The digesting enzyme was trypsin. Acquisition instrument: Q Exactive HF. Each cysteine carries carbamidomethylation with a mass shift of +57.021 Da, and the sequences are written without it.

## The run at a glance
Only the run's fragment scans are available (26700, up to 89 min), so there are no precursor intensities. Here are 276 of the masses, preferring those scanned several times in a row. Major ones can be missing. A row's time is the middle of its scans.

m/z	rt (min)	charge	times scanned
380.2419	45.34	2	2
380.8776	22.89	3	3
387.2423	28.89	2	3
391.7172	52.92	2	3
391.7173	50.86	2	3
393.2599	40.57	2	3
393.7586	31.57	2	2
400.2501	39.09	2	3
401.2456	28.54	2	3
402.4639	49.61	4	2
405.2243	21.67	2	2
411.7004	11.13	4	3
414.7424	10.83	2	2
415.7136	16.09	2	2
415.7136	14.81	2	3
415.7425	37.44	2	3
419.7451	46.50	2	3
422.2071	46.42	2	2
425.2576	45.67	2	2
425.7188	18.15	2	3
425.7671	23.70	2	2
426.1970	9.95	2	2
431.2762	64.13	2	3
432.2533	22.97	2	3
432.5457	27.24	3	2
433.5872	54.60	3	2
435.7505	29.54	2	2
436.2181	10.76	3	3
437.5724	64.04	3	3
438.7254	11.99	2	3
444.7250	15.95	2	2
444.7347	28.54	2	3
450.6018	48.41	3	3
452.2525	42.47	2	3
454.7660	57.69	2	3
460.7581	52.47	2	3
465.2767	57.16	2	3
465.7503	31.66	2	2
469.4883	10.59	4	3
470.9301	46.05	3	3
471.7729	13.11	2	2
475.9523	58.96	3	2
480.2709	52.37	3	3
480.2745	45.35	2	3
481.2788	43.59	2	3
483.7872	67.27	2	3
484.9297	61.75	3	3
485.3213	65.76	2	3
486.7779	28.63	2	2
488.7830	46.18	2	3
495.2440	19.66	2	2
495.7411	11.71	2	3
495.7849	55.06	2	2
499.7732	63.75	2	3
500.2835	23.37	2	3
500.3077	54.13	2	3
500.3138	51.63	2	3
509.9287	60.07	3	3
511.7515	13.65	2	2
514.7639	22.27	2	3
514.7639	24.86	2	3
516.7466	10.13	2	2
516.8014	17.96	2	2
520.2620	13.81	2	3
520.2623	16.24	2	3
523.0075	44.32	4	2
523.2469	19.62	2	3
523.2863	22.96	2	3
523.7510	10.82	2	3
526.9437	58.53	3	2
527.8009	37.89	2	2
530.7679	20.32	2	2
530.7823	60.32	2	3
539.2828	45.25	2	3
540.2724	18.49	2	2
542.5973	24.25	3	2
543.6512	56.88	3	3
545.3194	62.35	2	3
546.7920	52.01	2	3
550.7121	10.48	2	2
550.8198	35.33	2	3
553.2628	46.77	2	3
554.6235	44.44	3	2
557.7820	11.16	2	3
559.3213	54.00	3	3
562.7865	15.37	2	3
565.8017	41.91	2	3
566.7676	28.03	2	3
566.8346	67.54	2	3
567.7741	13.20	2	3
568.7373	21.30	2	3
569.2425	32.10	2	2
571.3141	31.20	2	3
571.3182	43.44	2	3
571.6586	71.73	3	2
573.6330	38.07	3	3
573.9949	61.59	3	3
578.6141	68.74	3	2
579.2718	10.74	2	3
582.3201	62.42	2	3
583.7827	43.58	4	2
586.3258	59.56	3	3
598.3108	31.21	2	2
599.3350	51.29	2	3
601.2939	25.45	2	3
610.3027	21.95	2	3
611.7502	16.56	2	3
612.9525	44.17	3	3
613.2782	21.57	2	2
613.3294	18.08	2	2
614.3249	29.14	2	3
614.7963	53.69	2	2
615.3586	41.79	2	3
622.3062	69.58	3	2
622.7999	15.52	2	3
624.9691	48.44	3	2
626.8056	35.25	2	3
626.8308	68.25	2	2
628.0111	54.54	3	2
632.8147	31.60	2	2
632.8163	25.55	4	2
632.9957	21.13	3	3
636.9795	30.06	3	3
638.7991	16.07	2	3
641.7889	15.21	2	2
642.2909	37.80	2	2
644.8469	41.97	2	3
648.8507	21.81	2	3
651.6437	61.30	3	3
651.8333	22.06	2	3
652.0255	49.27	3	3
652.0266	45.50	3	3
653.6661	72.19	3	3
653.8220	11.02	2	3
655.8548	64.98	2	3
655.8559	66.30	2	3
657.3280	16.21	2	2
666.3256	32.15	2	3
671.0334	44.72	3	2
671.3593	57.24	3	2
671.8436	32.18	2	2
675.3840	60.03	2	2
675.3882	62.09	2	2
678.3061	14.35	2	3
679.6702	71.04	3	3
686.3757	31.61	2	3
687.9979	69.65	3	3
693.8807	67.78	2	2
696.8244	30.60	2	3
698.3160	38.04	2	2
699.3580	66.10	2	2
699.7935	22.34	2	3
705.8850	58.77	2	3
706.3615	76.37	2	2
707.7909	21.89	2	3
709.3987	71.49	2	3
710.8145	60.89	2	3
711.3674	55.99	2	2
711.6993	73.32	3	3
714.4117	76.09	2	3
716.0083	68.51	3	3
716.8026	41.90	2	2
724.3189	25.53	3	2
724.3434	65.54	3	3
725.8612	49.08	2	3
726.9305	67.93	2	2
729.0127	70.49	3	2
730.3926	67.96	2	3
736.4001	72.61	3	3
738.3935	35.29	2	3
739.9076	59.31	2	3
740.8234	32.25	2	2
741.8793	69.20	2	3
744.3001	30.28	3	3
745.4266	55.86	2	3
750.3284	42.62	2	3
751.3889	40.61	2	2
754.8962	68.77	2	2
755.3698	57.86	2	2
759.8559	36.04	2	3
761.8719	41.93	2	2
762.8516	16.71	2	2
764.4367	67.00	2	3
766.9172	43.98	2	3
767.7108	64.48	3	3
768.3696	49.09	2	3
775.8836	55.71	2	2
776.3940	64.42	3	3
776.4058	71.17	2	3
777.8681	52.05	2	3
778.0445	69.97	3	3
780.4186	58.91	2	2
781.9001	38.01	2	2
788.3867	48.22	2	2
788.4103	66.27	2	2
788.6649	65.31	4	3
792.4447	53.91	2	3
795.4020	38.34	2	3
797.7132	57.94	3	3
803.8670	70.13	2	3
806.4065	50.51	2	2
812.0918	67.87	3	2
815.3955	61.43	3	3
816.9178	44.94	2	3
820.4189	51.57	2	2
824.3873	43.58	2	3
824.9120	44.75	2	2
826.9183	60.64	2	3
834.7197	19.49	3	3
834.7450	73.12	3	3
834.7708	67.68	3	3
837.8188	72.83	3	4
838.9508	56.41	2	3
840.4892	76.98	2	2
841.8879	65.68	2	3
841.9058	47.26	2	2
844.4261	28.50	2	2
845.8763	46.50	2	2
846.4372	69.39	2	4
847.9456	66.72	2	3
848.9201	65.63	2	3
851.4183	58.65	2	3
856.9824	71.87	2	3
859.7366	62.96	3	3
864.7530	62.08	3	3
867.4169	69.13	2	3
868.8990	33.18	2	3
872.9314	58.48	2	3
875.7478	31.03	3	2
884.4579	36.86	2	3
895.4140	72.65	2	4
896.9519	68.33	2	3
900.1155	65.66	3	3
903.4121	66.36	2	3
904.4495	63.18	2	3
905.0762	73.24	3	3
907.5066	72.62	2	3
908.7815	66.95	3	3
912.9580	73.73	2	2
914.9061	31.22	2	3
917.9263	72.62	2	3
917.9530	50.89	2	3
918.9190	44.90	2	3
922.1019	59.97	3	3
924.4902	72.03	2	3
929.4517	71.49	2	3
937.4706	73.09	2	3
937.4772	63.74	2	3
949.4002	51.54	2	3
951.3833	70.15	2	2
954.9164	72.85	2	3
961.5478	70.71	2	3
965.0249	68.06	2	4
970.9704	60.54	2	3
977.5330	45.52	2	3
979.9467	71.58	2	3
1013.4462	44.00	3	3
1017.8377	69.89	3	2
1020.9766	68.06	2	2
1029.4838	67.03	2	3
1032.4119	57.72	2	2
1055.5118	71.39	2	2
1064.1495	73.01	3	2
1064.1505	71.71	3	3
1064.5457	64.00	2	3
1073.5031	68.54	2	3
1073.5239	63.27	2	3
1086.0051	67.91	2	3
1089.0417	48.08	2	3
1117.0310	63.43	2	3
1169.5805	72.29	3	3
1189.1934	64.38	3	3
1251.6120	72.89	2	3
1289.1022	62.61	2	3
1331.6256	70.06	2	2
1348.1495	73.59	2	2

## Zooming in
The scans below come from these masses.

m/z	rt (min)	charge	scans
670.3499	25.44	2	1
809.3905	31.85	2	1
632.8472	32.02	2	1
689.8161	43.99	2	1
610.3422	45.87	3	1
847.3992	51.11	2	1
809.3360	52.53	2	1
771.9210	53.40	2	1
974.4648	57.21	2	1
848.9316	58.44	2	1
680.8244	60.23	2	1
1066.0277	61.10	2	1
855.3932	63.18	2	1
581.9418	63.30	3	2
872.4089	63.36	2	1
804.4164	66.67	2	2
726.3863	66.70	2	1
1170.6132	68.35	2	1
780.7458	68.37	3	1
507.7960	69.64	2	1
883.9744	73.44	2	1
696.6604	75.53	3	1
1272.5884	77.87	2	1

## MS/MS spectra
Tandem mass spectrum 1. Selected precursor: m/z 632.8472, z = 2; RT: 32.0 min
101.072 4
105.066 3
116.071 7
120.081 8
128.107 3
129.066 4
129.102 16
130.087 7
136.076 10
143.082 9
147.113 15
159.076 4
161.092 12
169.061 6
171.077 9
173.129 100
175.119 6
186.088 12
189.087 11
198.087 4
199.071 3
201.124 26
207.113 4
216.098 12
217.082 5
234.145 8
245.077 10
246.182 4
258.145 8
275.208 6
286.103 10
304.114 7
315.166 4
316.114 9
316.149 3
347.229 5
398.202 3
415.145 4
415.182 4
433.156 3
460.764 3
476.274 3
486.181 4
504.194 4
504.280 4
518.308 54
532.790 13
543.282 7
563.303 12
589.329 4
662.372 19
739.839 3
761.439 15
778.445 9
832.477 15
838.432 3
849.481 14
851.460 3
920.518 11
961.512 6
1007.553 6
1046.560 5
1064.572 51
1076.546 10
Peaks accounted for: a2 = 173.129, y10 = 1064.572, b2 = 201.124, y1-H2O = 129.102, y1 = 147.113, y7 = 849.481, y10^2 = 532.790, internal GSA = 216.098, y8 = 920.518, internal AA = 143.082, y6 = 778.445, b3 = 258.145, Imm-F = 120.081, y1-NH3 = 130.087, y9 = 1007.553, y2 = 275.208, y10-H2O = 1046.560, internal GSA-H2O = 198.087, y11^2 = 589.329, internal SA = 159.076, y9^2 = 504.280, y8^2 = 460.764, b5-H2O = 398.202
Rank 1: SIGSAAFNELKK
ID confidence: 0.98

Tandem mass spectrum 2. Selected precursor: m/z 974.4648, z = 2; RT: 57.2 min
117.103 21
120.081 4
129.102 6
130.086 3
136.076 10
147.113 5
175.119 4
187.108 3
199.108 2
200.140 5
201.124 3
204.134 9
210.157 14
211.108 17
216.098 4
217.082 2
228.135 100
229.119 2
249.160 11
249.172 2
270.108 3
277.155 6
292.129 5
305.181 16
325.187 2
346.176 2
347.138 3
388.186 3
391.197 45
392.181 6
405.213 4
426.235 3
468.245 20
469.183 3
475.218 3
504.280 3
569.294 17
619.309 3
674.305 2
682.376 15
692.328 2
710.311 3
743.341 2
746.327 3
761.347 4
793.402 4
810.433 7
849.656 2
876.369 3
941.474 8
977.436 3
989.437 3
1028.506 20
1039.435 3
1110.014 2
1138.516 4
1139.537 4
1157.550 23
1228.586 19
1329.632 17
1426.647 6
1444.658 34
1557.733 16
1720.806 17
Peaks accounted for: b2 = 228.135, b3 = 391.197, y13 = 1444.658, y10 = 1157.550, y9 = 1028.506, y4 = 468.245, y11 = 1228.586, b2-NH3 = 211.108, y15 = 1720.806, y5 = 569.294, y12 = 1329.632, y3 = 305.181, y14 = 1557.733, y6 = 682.376, internal YL-CO = 249.160, Imm-Y = 136.076, y2 = 204.134, y8 = 941.474, y7 = 810.433, internal YLD = 392.181, y13-H2O = 1426.647, internal YL = 277.155, y1-H2O = 129.102, a2 = 200.140, y1 = 147.113, internal QY = 292.129, y10-H2O = 1139.537, internal QYL = 405.213, b10 = 1138.516, y7-NH3 = 793.402, b4 = 504.280, y2-NH3 = 187.108, internal LD-CO = 201.124, b5 = 619.309, y1-NH3 = 130.086, internal SMQ = 347.138, internal LD = 229.119, internal DT = 217.082
Rank 1: VQYLDTAESMQLTYTGK
ID confidence: 0.90

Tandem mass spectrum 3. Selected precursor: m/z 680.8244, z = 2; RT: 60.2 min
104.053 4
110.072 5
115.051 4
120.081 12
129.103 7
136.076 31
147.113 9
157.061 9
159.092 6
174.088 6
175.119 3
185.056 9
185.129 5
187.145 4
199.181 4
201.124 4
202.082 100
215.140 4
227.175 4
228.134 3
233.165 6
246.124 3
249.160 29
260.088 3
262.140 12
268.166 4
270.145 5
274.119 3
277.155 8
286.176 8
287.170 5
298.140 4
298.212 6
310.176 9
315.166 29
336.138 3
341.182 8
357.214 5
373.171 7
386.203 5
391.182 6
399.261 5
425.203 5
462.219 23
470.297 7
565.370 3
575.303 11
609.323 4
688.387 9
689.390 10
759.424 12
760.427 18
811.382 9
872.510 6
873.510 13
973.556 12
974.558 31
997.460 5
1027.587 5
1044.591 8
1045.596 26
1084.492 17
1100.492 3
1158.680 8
Peaks accounted for: Imm-Y = 136.076, a2 = 249.160, y9 = 1084.492, y2 = 310.176, y7 = 811.382, y1 = 147.113, b2 = 277.155, y1-H2O = 129.103, Imm-W = 159.092, y3 = 425.203, y8 = 997.460, y5 = 609.323
Rank 1: LYSWSDALDYK
ID confidence: 0.99

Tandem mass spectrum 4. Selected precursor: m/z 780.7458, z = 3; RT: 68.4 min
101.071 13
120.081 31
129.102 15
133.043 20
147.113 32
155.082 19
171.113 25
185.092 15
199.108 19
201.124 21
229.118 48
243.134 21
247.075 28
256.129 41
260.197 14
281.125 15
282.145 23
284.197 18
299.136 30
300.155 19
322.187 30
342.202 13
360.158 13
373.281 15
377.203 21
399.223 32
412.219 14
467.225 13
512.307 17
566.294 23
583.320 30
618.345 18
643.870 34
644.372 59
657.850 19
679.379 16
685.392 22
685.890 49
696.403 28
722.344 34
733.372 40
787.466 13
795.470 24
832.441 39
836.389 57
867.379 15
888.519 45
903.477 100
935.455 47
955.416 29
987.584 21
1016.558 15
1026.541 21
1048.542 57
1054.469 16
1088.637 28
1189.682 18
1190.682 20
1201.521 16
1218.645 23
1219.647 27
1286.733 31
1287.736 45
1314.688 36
Peaks accounted for: y8 = 903.477, internal APS = 256.129, y6 = 733.372, y7 = 832.441, y12 = 1314.688, y1 = 147.113, internal IAVD = 399.223, b6 = 583.320, internal PSN = 299.136, b7 = 696.403, b8 = 795.470, b3-NH3 = 282.145, b6-NH3 = 566.294, y3 = 377.203, b10 = 1026.541, Imm-C(cam) = 133.043, y12^2 = 657.850, internal IAV = 284.197, y5 = 618.345, b7-NH3 = 679.379, y1-H2O = 129.102, internal PSN-H2O = 281.125, y9 = 1016.558, internal PSNI = 412.219, a1 = 101.071, b5-NH3 = 467.225
Rank 1: QGLGQVLVCAPSNIAVDQLTEK
ID confidence: 0.99

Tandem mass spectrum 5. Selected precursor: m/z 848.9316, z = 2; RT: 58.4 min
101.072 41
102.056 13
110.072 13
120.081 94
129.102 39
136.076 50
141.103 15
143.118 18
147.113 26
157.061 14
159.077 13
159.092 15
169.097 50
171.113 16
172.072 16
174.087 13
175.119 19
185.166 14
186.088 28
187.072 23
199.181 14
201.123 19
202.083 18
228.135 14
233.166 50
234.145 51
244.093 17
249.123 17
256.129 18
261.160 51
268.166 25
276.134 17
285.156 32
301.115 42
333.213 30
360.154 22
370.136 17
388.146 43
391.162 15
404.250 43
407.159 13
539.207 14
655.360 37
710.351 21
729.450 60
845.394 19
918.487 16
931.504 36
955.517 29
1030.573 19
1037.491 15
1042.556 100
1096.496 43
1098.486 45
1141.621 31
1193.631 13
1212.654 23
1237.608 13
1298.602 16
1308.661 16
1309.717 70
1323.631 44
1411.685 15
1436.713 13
Peaks accounted for: y10 = 1042.556, Imm-F = 120.081, y13 = 1309.717, y2 = 234.145, Imm-Y = 136.076, internal PA = 169.097, b4 = 388.146, y4 = 404.250, b3 = 301.115, y1-H2O = 129.102, y13^2 = 655.360, y11 = 1141.621, y3 = 333.213, y9 = 955.517, y1 = 147.113, internal PAV = 268.166, b2 = 187.072, y12 = 1212.654, a4 = 360.154, internal AV-CO = 143.118, internal SPA = 256.129, internal NS = 202.083, b4-H2O = 370.136, internal AV = 171.113, internal PA-CO = 141.103, b6-NH3 = 539.207, internal NS-CO = 174.087, a2 = 159.077
Rank 1: ADNSPAVSGFYAIAVSK
ID confidence: 0.99

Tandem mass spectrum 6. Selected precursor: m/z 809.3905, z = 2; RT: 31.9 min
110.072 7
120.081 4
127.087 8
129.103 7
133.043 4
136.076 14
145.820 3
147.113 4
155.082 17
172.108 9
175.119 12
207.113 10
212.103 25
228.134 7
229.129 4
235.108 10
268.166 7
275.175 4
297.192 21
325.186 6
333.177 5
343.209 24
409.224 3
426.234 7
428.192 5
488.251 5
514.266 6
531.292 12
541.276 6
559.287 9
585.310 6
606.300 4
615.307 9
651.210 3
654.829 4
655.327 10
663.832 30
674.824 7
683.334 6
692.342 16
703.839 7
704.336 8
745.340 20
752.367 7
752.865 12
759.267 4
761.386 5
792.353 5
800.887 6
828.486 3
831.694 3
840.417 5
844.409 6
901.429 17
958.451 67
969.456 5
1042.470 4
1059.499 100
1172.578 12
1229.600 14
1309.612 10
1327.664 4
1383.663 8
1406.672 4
Peaks accounted for: y10 = 1059.499, y9 = 958.451, y13^2 = 663.832, internal GPG = 212.103, y3 = 343.209, y6 = 745.340, internal GP = 155.082, y8 = 901.429, y14^2 = 692.342, Imm-Y = 136.076, y12 = 1229.600, a6 = 531.292, y1 = 175.119, y11 = 1172.578, a2 = 207.113, b2 = 235.108, y12^2 = 615.307, b6 = 559.287, internal GP-CO = 127.087, internal PGLTG = 426.234, internal PGL = 268.166, y14-H2O^2 = 683.334, y5 = 585.310, b6-H2O = 541.276, internal GPGL = 325.186, y7 = 844.409, b5-H2O = 428.192, y12-H2O^2 = 606.300, y13-H2O^2 = 654.829, y10-NH3 = 1042.470, Imm-C(cam) = 133.043, y2-NH3 = 229.129
Rank 1: AYGPGLTGGVCNQPAR
ID confidence: 0.99

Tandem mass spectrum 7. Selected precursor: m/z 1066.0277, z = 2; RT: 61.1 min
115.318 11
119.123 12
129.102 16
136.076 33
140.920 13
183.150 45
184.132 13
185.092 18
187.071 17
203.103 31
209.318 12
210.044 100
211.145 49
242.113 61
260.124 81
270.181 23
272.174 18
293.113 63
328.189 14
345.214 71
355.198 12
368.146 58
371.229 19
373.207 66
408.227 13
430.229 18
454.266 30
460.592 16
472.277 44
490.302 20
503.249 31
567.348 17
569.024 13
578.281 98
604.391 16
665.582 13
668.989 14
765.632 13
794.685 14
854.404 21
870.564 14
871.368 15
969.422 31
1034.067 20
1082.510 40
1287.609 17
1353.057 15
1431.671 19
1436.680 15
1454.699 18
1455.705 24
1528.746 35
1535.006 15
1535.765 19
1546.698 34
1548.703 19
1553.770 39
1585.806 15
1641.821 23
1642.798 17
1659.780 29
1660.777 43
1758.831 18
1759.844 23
Peaks accounted for: y5 = 578.281, b3 = 260.124, a4 = 345.214, b4 = 373.207, internal YE = 293.113, b3-H2O = 242.113, y3 = 368.146, internal PI = 211.145, internal PI-CO = 183.150, b5 = 472.277, y16 isotope = 1660.777, b16 = 1553.770, y15 = 1546.698, Imm-Y = 136.076, b2 = 203.103, internal PIYE = 503.249, b5-H2O = 454.266, y16 = 1659.780, b15 isotope = 1455.705, y17 isotope = 1759.844, internal GIV = 270.181, b16-H2O = 1535.765, y14 = 1431.671, internal TGIV = 371.229, b2-H2O = 185.092, b15 = 1454.699, y17 = 1758.831, b6-H2O = 567.348, y12 = 1287.609, y2-H2O = 187.071, b15-H2O = 1436.680, internal VLD = 328.189, b4-H2O = 355.198
Rank 1: TTGIVLDSGDGVTHTVPIYEG
ID confidence: 0.99

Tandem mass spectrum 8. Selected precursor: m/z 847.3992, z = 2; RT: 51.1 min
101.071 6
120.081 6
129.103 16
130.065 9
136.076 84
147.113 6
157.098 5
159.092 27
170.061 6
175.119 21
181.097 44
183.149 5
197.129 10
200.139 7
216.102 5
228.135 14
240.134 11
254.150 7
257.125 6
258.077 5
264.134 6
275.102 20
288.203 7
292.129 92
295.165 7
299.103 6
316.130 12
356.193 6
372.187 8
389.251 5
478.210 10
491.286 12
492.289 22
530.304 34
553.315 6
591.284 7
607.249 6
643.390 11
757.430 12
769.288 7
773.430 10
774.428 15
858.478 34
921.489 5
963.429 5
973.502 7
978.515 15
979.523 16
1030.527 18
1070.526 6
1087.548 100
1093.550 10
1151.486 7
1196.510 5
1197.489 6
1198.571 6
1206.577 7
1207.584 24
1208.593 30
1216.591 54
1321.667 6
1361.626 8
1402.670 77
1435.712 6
Peaks accounted for: y11 = 1087.548, b2 = 292.129, Imm-Y = 136.076, y13 = 1402.670, y12 = 1216.591, y8 = 858.478, y5 = 530.304, Imm-W = 159.092, y1 = 175.119, b2-NH3 = 275.102, y10 = 1030.527, internal NI = 228.135, internal WE = 316.130, y7 = 757.430, y6 = 643.390, b3 = 478.210, y2 = 288.203, internal NI-CO = 200.139, y9 = 973.502, internal IGNA = 356.193, y12-H2O = 1198.571, Imm-Q = 101.071, b4 = 607.249, y11-NH3 = 1070.526, a2 = 264.134
Rank 1: YQWEGGDTNIGNALR
ID confidence: 0.99

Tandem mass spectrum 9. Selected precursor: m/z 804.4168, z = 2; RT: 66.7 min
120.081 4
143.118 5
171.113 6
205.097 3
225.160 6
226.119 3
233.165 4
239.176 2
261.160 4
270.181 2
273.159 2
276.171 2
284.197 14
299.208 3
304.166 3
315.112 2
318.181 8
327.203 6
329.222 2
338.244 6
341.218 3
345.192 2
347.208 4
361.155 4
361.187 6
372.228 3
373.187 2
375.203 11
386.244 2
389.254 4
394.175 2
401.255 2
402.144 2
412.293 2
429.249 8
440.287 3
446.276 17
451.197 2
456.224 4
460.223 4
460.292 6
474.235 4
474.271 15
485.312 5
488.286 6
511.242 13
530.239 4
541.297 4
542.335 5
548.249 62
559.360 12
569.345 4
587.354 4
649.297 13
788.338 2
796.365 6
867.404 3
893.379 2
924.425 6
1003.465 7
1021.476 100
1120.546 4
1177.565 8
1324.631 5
Peaks accounted for: y10 = 1021.476, y5 = 548.249, y10^2 = 511.242, y6 = 649.297, a6 = 559.360, internal FAV = 318.181, y10-H2O = 1003.465, b5 = 488.286, internal AV = 171.113, a5 = 460.292, y7 = 796.365, y9 = 924.425, internal AV-CO = 143.118, internal IF = 261.160, b6 = 587.354, y5-H2O = 530.239, Imm-F = 120.081, y11 = 1120.546, internal IF-CO = 233.165, internal PGAFT = 474.235, b6-H2O = 569.345, y8 = 867.404, internal PGA = 226.119, internal PGC = 315.112, internal PGCS = 402.144, internal PGAF = 373.187, y3 = 394.175, b3 = 270.181, y4 = 451.197
Rank 1: GVIFAVPGAFTPGCSK
ID confidence: 0.98

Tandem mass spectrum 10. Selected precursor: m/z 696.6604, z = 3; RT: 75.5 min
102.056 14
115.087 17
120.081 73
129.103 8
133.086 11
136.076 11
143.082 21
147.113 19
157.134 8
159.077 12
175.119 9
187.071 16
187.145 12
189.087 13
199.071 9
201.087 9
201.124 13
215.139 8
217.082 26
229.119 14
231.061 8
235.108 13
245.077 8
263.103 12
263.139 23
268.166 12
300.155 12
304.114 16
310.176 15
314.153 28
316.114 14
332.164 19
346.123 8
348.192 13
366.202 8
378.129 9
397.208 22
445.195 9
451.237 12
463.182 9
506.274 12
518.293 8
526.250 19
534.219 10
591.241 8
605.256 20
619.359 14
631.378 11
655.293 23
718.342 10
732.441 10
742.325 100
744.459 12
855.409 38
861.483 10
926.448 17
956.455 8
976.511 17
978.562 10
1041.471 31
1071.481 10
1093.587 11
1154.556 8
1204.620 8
Peaks accounted for: y6 = 742.325, Imm-F = 120.081, y7 = 855.409, y9 = 1041.471, internal SE = 217.082, y5 = 655.293, y3 = 397.208, b2 = 143.082, b6 = 605.256, y1 = 147.113, y4 = 526.250, a2 = 115.087, y8 = 926.448, internal DA = 187.071, y2 = 310.176, internal DEA = 316.114, internal LD = 229.119, Imm-E = 102.056, internal IS = 201.124, internal SE-CO = 189.087, internal FD-CO = 235.108, internal LDA = 300.155, internal FD = 263.103, internal DA-CO = 159.077, Imm-Y = 136.076, b7 = 718.342, b5 = 534.219, internal AFDE = 463.182, internal SE-H2O = 199.071, internal EA = 201.087, internal SELD = 445.195, y1-H2O = 129.103, internal DE = 245.077, internal SEE = 346.123, y10 = 1154.556
Rank 1: AAFDEAISELDALSEESYK
ID confidence: 0.99

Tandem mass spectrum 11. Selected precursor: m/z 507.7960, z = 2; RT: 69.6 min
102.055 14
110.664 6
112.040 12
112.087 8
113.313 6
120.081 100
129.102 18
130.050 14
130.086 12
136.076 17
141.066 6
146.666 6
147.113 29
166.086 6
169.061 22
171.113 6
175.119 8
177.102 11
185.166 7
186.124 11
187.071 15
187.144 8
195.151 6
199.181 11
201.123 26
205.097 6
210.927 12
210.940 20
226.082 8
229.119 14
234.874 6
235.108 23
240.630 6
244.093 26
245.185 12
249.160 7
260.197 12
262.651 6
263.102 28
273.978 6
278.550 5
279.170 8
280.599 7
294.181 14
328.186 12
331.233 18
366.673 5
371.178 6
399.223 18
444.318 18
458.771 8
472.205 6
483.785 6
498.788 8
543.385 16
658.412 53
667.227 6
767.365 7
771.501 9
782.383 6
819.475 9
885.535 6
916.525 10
Peaks accounted for: y6 = 658.412, y1 = 147.113, b3 = 244.093, b2-H2O = 169.061, y4 = 444.318, y3 = 331.233, y1-H2O = 129.102, internal DVLA = 399.223, y5 = 543.385, b2 = 187.071, a1 = 102.055, b1 = 130.050, y2 = 260.197, internal LDV = 328.186, y1-NH3 = 130.086, y7 = 771.501, b3-H2O = 226.082, parent-H2O^2 = 498.788, y9 = 885.535, b5 = 472.205
Rank 1: (ac)-SGGLDVLALK
ID confidence: 0.99

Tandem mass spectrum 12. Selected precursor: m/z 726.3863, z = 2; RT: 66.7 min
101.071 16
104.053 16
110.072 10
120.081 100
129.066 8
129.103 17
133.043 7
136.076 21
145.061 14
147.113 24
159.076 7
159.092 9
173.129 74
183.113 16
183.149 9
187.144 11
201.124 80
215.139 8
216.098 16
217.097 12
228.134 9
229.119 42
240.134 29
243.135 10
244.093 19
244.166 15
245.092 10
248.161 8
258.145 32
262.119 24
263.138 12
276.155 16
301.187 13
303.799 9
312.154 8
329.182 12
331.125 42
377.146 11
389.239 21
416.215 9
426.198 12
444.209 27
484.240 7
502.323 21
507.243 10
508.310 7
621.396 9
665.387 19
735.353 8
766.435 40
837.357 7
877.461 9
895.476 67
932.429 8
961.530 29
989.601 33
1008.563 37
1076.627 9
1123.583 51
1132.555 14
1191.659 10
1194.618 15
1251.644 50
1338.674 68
Peaks accounted for: b2 = 201.124, a2 = 173.129, y12 = 1338.674, y7 = 895.476, y9 = 1123.583, y11 = 1251.644, internal DI = 229.119, internal SGAD = 331.125, y6 = 766.435, y8 = 1008.563, b3 = 258.145, b3-H2O = 240.134, b5 = 444.209, y1 = 147.113, Imm-Y = 136.076, y3 = 389.239, y4 = 502.323, internal GAD = 244.093, y5 = 665.387, y1-H2O = 129.103, internal GA-CO = 101.071, y2 = 276.155, b2-H2O = 183.113, internal SGA = 216.098, y10 = 1194.618, internal SG = 145.061, a4 = 301.187, b4 = 329.182, b5-H2O = 426.198, internal IE = 243.135, internal IETY = 507.243, a5 = 416.215, y7-H2O = 877.461, b9-H2O = 932.429, internal IE-CO = 215.139, internal GA = 129.066
Rank 1: ISGADIETYLLEK
ID confidence: 0.99

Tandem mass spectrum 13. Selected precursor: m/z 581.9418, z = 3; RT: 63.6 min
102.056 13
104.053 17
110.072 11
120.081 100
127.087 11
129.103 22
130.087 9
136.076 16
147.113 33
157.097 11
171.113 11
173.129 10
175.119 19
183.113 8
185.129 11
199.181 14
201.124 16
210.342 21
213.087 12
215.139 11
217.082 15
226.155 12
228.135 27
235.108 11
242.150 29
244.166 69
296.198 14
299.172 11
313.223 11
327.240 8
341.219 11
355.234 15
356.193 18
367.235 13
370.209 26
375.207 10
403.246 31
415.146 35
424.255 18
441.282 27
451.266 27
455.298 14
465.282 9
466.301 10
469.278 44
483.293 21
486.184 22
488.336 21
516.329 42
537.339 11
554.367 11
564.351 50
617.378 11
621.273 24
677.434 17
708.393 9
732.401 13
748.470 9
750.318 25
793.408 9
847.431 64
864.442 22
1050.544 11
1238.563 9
Peaks accounted for: Imm-F = 120.081, y2 = 244.166, b7 = 847.431, b4 = 516.329, y1 = 147.113, b3 = 403.246, y6 = 750.318, y5 = 621.273, y1-H2O = 129.103, a4 = 488.336, Imm-M = 104.053, Imm-E = 102.056, b6 = 732.401, y2-H2O = 226.155, b5 = 617.378, y3 = 375.207, y1-NH3 = 130.087, b10 = 1238.563
Rank 1: RVFITDN(deam)FEDMMPK
ID confidence: 0.99

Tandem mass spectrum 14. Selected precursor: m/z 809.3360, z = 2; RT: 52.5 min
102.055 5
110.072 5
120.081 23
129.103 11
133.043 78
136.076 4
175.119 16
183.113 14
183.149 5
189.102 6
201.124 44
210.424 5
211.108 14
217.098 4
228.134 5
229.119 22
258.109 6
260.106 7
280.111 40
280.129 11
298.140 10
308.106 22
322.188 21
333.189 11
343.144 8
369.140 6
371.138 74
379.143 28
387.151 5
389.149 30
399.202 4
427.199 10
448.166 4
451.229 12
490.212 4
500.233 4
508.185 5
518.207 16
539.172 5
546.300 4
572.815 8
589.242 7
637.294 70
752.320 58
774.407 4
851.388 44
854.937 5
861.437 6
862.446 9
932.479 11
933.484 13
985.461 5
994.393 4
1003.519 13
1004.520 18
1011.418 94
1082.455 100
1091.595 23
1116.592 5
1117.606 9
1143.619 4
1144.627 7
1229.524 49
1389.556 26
Peaks accounted for: y9 = 1082.455, y8 = 1011.418, Imm-C(cam) = 133.043, b3-H2O = 371.138, y5 = 637.294, y6 = 752.320, y10 = 1229.524, a2 = 201.124, y7 = 851.388, internal CF-CO = 280.111, b3 = 389.149, internal CFA = 379.143, y11 = 1389.556, Imm-F = 120.081, b2 = 229.119, internal CF = 308.106, y2 = 322.188, y1 = 175.119, b4-H2O = 518.207, b2-H2O = 211.108, y3 = 451.229, b5-H2O = 589.242, internal VC = 260.106, a1 = 102.055, internal CFAC = 539.172, y8-NH3 = 994.393
Rank 1: EVCFACVDGEEFR
ID confidence: 0.99

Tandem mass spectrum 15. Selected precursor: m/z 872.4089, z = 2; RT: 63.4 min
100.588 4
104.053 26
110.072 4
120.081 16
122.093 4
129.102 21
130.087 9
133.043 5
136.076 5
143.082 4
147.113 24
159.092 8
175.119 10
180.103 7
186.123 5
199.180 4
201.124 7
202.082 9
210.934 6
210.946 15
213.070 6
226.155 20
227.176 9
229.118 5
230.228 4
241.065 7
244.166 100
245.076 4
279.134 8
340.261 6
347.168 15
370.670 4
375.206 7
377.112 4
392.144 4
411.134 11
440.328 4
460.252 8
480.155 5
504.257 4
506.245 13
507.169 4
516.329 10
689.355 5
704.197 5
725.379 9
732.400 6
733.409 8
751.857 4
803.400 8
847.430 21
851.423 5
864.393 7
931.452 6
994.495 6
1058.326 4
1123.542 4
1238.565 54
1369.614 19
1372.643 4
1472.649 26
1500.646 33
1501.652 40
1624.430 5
The same neutral mass as scan 13, at another charge and at about the same time. Shared peaks include scan 13's b4, b6, b7, b10, y1, y2 and y3.
Peaks accounted for: y2 = 244.166, b10 = 1238.565, b12 isotope = 1501.652, b12 = 1500.646, Imm-M = 104.053, a12 = 1472.649, y1 = 147.113, y1-H2O = 129.102, b7 = 847.430, y2-H2O = 226.155, b11 = 1369.614, Imm-F = 120.081, y4 = 506.245, b4 = 516.329, y1-NH3 = 130.087, y3 = 375.206, b8 = 994.495, b6 = 732.400, internal ED = 245.076, b9 = 1123.542, internal N(deam)FE = 392.144, internal DN(deam)FE = 507.169
Rank 1: RVFITDN(deam)FEDMMPK
ID confidence: 0.99

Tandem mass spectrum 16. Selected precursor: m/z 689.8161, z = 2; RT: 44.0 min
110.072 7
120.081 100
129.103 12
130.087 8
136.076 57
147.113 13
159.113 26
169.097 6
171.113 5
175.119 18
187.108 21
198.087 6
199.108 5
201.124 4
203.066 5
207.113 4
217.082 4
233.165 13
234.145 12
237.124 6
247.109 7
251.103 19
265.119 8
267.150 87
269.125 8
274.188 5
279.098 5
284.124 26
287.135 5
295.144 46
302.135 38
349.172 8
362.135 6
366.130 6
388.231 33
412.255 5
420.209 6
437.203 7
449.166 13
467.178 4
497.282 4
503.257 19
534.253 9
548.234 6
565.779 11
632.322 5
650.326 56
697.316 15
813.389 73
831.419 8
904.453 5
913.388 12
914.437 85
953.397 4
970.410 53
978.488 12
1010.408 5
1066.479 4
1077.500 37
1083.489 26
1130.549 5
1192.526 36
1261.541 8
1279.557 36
Peaks accounted for: Imm-F = 120.081, y7 = 914.437, y6 = 813.389, Imm-Y = 136.076, y5 = 650.326, b3 = 302.135, y8 = 1077.500, y9 = 1192.526, y10 = 1279.557, y3 = 388.231, b3-H2O = 284.124, a2 = 159.113, b2 = 187.108, y4 = 503.257, internal DY-CO = 251.103, y1 = 175.119, internal YT = 265.119, y10-H2O = 1261.541, internal YT-H2O = 247.109, internal YT-CO = 237.124, b2-H2O = 169.097, internal SDY = 366.130, b5-H2O = 548.234, internal DY = 279.098, internal SD = 203.066, y2 = 274.188, internal SDYT = 467.178
Rank 1: VSDYTYFDNVR
ID confidence: 0.99

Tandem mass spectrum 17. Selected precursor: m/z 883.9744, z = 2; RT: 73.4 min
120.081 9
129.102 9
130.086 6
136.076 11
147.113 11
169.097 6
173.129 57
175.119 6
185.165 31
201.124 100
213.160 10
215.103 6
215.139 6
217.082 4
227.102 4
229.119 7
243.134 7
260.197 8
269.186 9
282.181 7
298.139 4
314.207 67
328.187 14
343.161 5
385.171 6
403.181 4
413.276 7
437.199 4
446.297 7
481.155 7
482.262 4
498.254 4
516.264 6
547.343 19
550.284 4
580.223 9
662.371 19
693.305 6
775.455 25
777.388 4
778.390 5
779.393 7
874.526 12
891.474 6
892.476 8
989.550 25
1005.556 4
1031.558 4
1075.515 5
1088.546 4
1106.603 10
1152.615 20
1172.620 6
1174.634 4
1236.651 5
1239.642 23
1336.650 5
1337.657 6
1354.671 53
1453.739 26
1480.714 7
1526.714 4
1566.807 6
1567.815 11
Peaks accounted for: b2 = 201.124, b3 = 314.207, a2 = 173.129, y12 = 1354.671, internal LV-CO = 185.165, y13 = 1453.739, y7 = 775.455, y9 = 989.550, y11 = 1239.642, y10 = 1152.615, y5 = 547.343, y6 = 662.371, internal LVD = 328.187, y8 = 874.526, Imm-Y = 136.076, y1 = 147.113, internal LV = 213.160, y1-H2O = 129.102, y2 = 260.197, b4 = 413.276, internal LD = 229.119, y4 = 446.297, internal DSYD = 481.155, y12-NH3 = 1337.657, y1-NH3 = 130.086, internal VD = 215.103, y12-H2O = 1336.650, internal DTSV = 403.181, internal DT = 217.082
Rank 1: SILVDSYDVLDTSVIK
ID confidence: 0.99

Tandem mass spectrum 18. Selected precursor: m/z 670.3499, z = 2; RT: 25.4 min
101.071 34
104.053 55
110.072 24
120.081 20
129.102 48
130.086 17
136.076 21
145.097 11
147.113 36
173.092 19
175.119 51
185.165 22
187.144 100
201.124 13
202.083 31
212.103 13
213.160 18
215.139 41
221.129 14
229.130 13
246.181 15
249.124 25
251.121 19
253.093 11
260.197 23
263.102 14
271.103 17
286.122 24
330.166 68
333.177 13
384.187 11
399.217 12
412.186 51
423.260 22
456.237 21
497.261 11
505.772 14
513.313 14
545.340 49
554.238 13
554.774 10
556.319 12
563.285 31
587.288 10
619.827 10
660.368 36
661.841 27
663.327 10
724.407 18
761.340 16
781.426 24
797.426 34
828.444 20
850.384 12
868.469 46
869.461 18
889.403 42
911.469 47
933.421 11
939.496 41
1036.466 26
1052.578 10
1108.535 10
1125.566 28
Peaks accounted for: a2 = 187.144, b3 = 330.166, y1 = 175.119, y5 = 545.340, y8 = 911.469, b2 = 215.139, y6 = 660.368, y7 = 797.426, y10^2 = 563.285, y10 = 1125.566, parent-NH3^2 = 661.841, Imm-H = 110.072, y8^2 = 456.237, y9^2 = 505.772, y7^2 = 399.217, y9-NH3^2 = 497.261, y10-NH3 = 1108.535, y11^2 = 619.827, y10-NH3^2 = 554.774
Rank 1: TLDVNHDGVITR
ID confidence: 0.99

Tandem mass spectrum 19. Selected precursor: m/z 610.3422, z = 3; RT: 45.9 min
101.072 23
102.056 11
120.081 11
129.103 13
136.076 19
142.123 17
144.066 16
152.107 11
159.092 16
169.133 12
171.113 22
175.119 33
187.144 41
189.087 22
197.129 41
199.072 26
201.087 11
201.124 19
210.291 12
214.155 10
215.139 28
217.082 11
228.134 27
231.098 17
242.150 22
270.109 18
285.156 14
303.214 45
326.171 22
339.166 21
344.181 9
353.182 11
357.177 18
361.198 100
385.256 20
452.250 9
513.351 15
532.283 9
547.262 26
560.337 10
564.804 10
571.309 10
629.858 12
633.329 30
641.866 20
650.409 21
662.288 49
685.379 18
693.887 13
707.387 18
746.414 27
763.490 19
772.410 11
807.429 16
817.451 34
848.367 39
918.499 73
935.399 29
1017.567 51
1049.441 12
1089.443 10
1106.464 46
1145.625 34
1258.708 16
Peaks accounted for: y8 = 918.499, y9 = 1017.567, y2 = 303.214, a2 = 187.144, b2-H2O = 197.129, y7 = 817.451, y10 = 1145.625, y1 = 175.119, y5 = 633.329, b2 = 215.139, y6 = 746.414, Imm-Q = 101.072, b3-H2O = 326.171, internal EVQ-H2O = 339.166, internal EVQ = 357.177, y12-NH3^2 = 685.379, y11 = 1258.708, y12^2 = 693.887, y11^2 = 629.858, Imm-E = 102.056, b5 = 571.309, y10-NH3^2 = 564.804, b3 = 344.181, y4 = 532.283
Rank 1: LTEVQLQVTALTNDKR
ID confidence: 0.99

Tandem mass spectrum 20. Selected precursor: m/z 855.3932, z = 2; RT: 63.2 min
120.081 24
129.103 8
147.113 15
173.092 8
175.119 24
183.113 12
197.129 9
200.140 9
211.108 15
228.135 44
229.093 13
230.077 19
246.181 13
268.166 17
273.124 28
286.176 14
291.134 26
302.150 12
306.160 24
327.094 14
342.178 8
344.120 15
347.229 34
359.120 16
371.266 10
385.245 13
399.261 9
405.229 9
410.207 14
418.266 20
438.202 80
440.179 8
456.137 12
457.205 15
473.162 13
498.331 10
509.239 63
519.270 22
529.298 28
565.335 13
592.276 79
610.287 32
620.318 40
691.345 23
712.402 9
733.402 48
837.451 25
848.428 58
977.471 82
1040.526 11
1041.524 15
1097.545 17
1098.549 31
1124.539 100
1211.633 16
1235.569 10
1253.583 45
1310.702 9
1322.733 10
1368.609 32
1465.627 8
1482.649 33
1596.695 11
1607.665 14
Peaks accounted for: y9 = 1124.539, y8 = 977.471, y7 = 848.428, y6 = 733.402, y10 = 1253.583, b2 = 228.135, y5 = 620.318, y12 = 1482.649, y11 = 1368.609, y2 = 306.160, y1 = 175.119, Imm-F = 120.081, y4 = 519.270, internal ND = 230.077, internal NDE = 359.120, b4 = 457.205, b2-NH3 = 211.108, internal NND = 344.120, internal NN = 229.093, internal NNDE = 473.162, y13 = 1596.695, y10-H2O = 1235.569, y3 = 405.229, a2 = 200.140, y12-NH3 = 1465.627, b3 = 342.178, b4-NH3 = 440.179
Rank 1: INNDEFEDLTNVMR
ID confidence: 0.99

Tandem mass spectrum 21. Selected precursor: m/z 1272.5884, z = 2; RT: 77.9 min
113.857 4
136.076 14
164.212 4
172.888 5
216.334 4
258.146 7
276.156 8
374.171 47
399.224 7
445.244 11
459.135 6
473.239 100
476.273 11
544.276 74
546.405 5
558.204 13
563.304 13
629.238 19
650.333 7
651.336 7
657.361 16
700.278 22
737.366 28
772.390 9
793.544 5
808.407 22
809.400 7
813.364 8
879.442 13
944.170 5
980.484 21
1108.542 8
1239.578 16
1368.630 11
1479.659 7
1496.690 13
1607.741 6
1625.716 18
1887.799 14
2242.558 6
Peaks accounted for: b4 = 473.239, b5 = 544.276, b3 = 374.171, y7 = 737.366, y8 = 808.407, y10 = 980.484, y15 = 1625.716, b6 = 657.361, y12 = 1239.578, y17 = 1887.799, Imm-Y = 136.076, y5 = 563.304, y14 = 1496.690, y9 = 879.442, y4 = 476.273, y13 = 1368.630, a4 = 445.244, b7 = 772.390, y15^2 = 813.364, y2 = 276.156, y11 = 1108.542, internal VALD = 399.224, y6 = 650.333, y14-NH3 = 1479.659, y2-H2O = 258.146, y15-H2O = 1607.741
Rank 1: LN(-nh3)YVALDFEQEMQTAASSSSLEK
ID confidence: 0.70
Not ruled out: something else, probability 0.30

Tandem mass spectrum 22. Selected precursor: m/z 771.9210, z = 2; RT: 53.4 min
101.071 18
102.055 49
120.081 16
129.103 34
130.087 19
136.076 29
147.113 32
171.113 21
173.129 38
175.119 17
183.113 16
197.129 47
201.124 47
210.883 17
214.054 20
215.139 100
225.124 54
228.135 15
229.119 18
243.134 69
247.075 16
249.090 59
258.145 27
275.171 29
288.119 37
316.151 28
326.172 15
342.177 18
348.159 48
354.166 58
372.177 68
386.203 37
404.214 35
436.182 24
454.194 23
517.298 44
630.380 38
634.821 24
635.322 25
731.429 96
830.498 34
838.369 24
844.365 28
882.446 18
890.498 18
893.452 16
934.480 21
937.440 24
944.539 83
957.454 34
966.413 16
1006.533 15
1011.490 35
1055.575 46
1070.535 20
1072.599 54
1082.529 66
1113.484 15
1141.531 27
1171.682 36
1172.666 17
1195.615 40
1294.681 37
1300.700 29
Peaks accounted for: a2 = 215.139, y6 = 731.429, y8 = 944.539, b2 = 243.134, b3 = 372.177, b3-H2O = 354.166, b2-H2O = 225.124, y9 = 1072.599, a1 = 102.055, internal VT = 201.124, y9-NH3 = 1055.575, y4 = 517.298, internal VT-CO = 173.129, y5 = 630.380, y3-H2O = 386.203, y3 = 404.214, y7 = 830.498, y1-H2O = 129.103, y1 = 147.113, y11 = 1300.700, y2 = 275.171, y2-NH3 = 258.145, y1-NH3 = 130.087, internal EV = 229.119, Imm-Q = 101.071, internal VQN = 342.177, internal VT-H2O = 183.113, internal VQ = 228.135
Rank 1: ELEVQNVTLLEQK
ID confidence: 0.99

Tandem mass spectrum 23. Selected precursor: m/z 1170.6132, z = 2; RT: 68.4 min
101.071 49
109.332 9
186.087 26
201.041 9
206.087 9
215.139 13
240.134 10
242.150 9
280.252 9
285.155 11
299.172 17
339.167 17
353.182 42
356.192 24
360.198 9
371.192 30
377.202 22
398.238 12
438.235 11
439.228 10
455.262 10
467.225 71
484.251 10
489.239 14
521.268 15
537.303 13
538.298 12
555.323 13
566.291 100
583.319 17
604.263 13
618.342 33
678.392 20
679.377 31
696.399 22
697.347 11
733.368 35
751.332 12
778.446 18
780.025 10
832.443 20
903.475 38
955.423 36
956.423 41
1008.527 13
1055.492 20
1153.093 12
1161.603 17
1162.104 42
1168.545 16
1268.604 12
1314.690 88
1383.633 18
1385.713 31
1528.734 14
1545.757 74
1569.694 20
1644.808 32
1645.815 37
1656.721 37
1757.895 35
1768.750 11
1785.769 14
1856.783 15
Same neutral mass as scan 4, in a different charge state and at about the same time. The peaks in common include that scan's b6, b7, y3, y5, y6, y7, y8 and y12.
Peaks accounted for: b6-NH3 = 566.291, y12 = 1314.690, y14 = 1545.757, b5-NH3 = 467.225, a1 = 101.071, parent-NH3^2 = 1162.104, y8 = 903.475, y15 isotope = 1645.815, y6 = 733.368, y16 = 1757.895, y5 = 618.342, y15 = 1644.808, b7-NH3 = 679.377, y13 = 1385.713, b2 = 186.087, b4 = 356.192, y3 = 377.202, b7 = 696.399, y7 = 832.443, b7-H2O = 678.392, b8-NH3 = 778.446, b4-NH3 = 339.167, b3 = 299.172, b6 = 583.319, parent-H2O^2 = 1161.603, y14-NH3 = 1528.734, internal LT = 215.139, b10-H2O = 1008.527, a6 = 555.323, internal LGQV = 398.238, internal GQV = 285.155, b5 = 484.251, internal QL = 242.150
Rank 1: QGLGQVLVCAPSNIAVDQLTEK
ID confidence: 0.99

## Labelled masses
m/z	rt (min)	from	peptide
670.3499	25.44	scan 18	TLDVNHDGVITR
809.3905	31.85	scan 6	AYGPGLTGGVCNQPAR
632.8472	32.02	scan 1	SIGSAAFNELKK
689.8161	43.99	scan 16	VSDYTYFDNVR
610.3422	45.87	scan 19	LTEVQLQVTALTNDKR
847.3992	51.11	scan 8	YQWEGGDTNIGNALR
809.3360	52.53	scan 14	EVCFACVDGEEFR
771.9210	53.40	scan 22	ELEVQNVTLLEQK
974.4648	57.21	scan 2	VQYLDTAESMQLTYTGK
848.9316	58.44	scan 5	ADNSPAVSGFYAIAVSK
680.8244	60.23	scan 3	LYSWSDALDYK
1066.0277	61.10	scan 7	TTGIVLDSGDGVTHTVPIYEG
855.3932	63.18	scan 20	INNDEFEDLTNVMR
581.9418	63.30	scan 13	RVFITDN(deam)FEDMMPK
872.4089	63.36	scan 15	RVFITDN(deam)FEDMMPK
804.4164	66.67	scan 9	GVIFAVPGAFTPGCSK
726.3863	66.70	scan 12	ISGADIETYLLEK
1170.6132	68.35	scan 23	QGLGQVLVCAPSNIAVDQLTEK
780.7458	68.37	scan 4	QGLGQVLVCAPSNIAVDQLTEK
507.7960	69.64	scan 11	(ac)-SGGLDVLALK
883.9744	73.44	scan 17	SILVDSYDVLDTSVIK
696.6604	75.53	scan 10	AAFDEAISELDALSEESYK
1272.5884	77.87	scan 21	LN(-nh3)YVALDFEQEMQTAASSSSLEK (uncertain)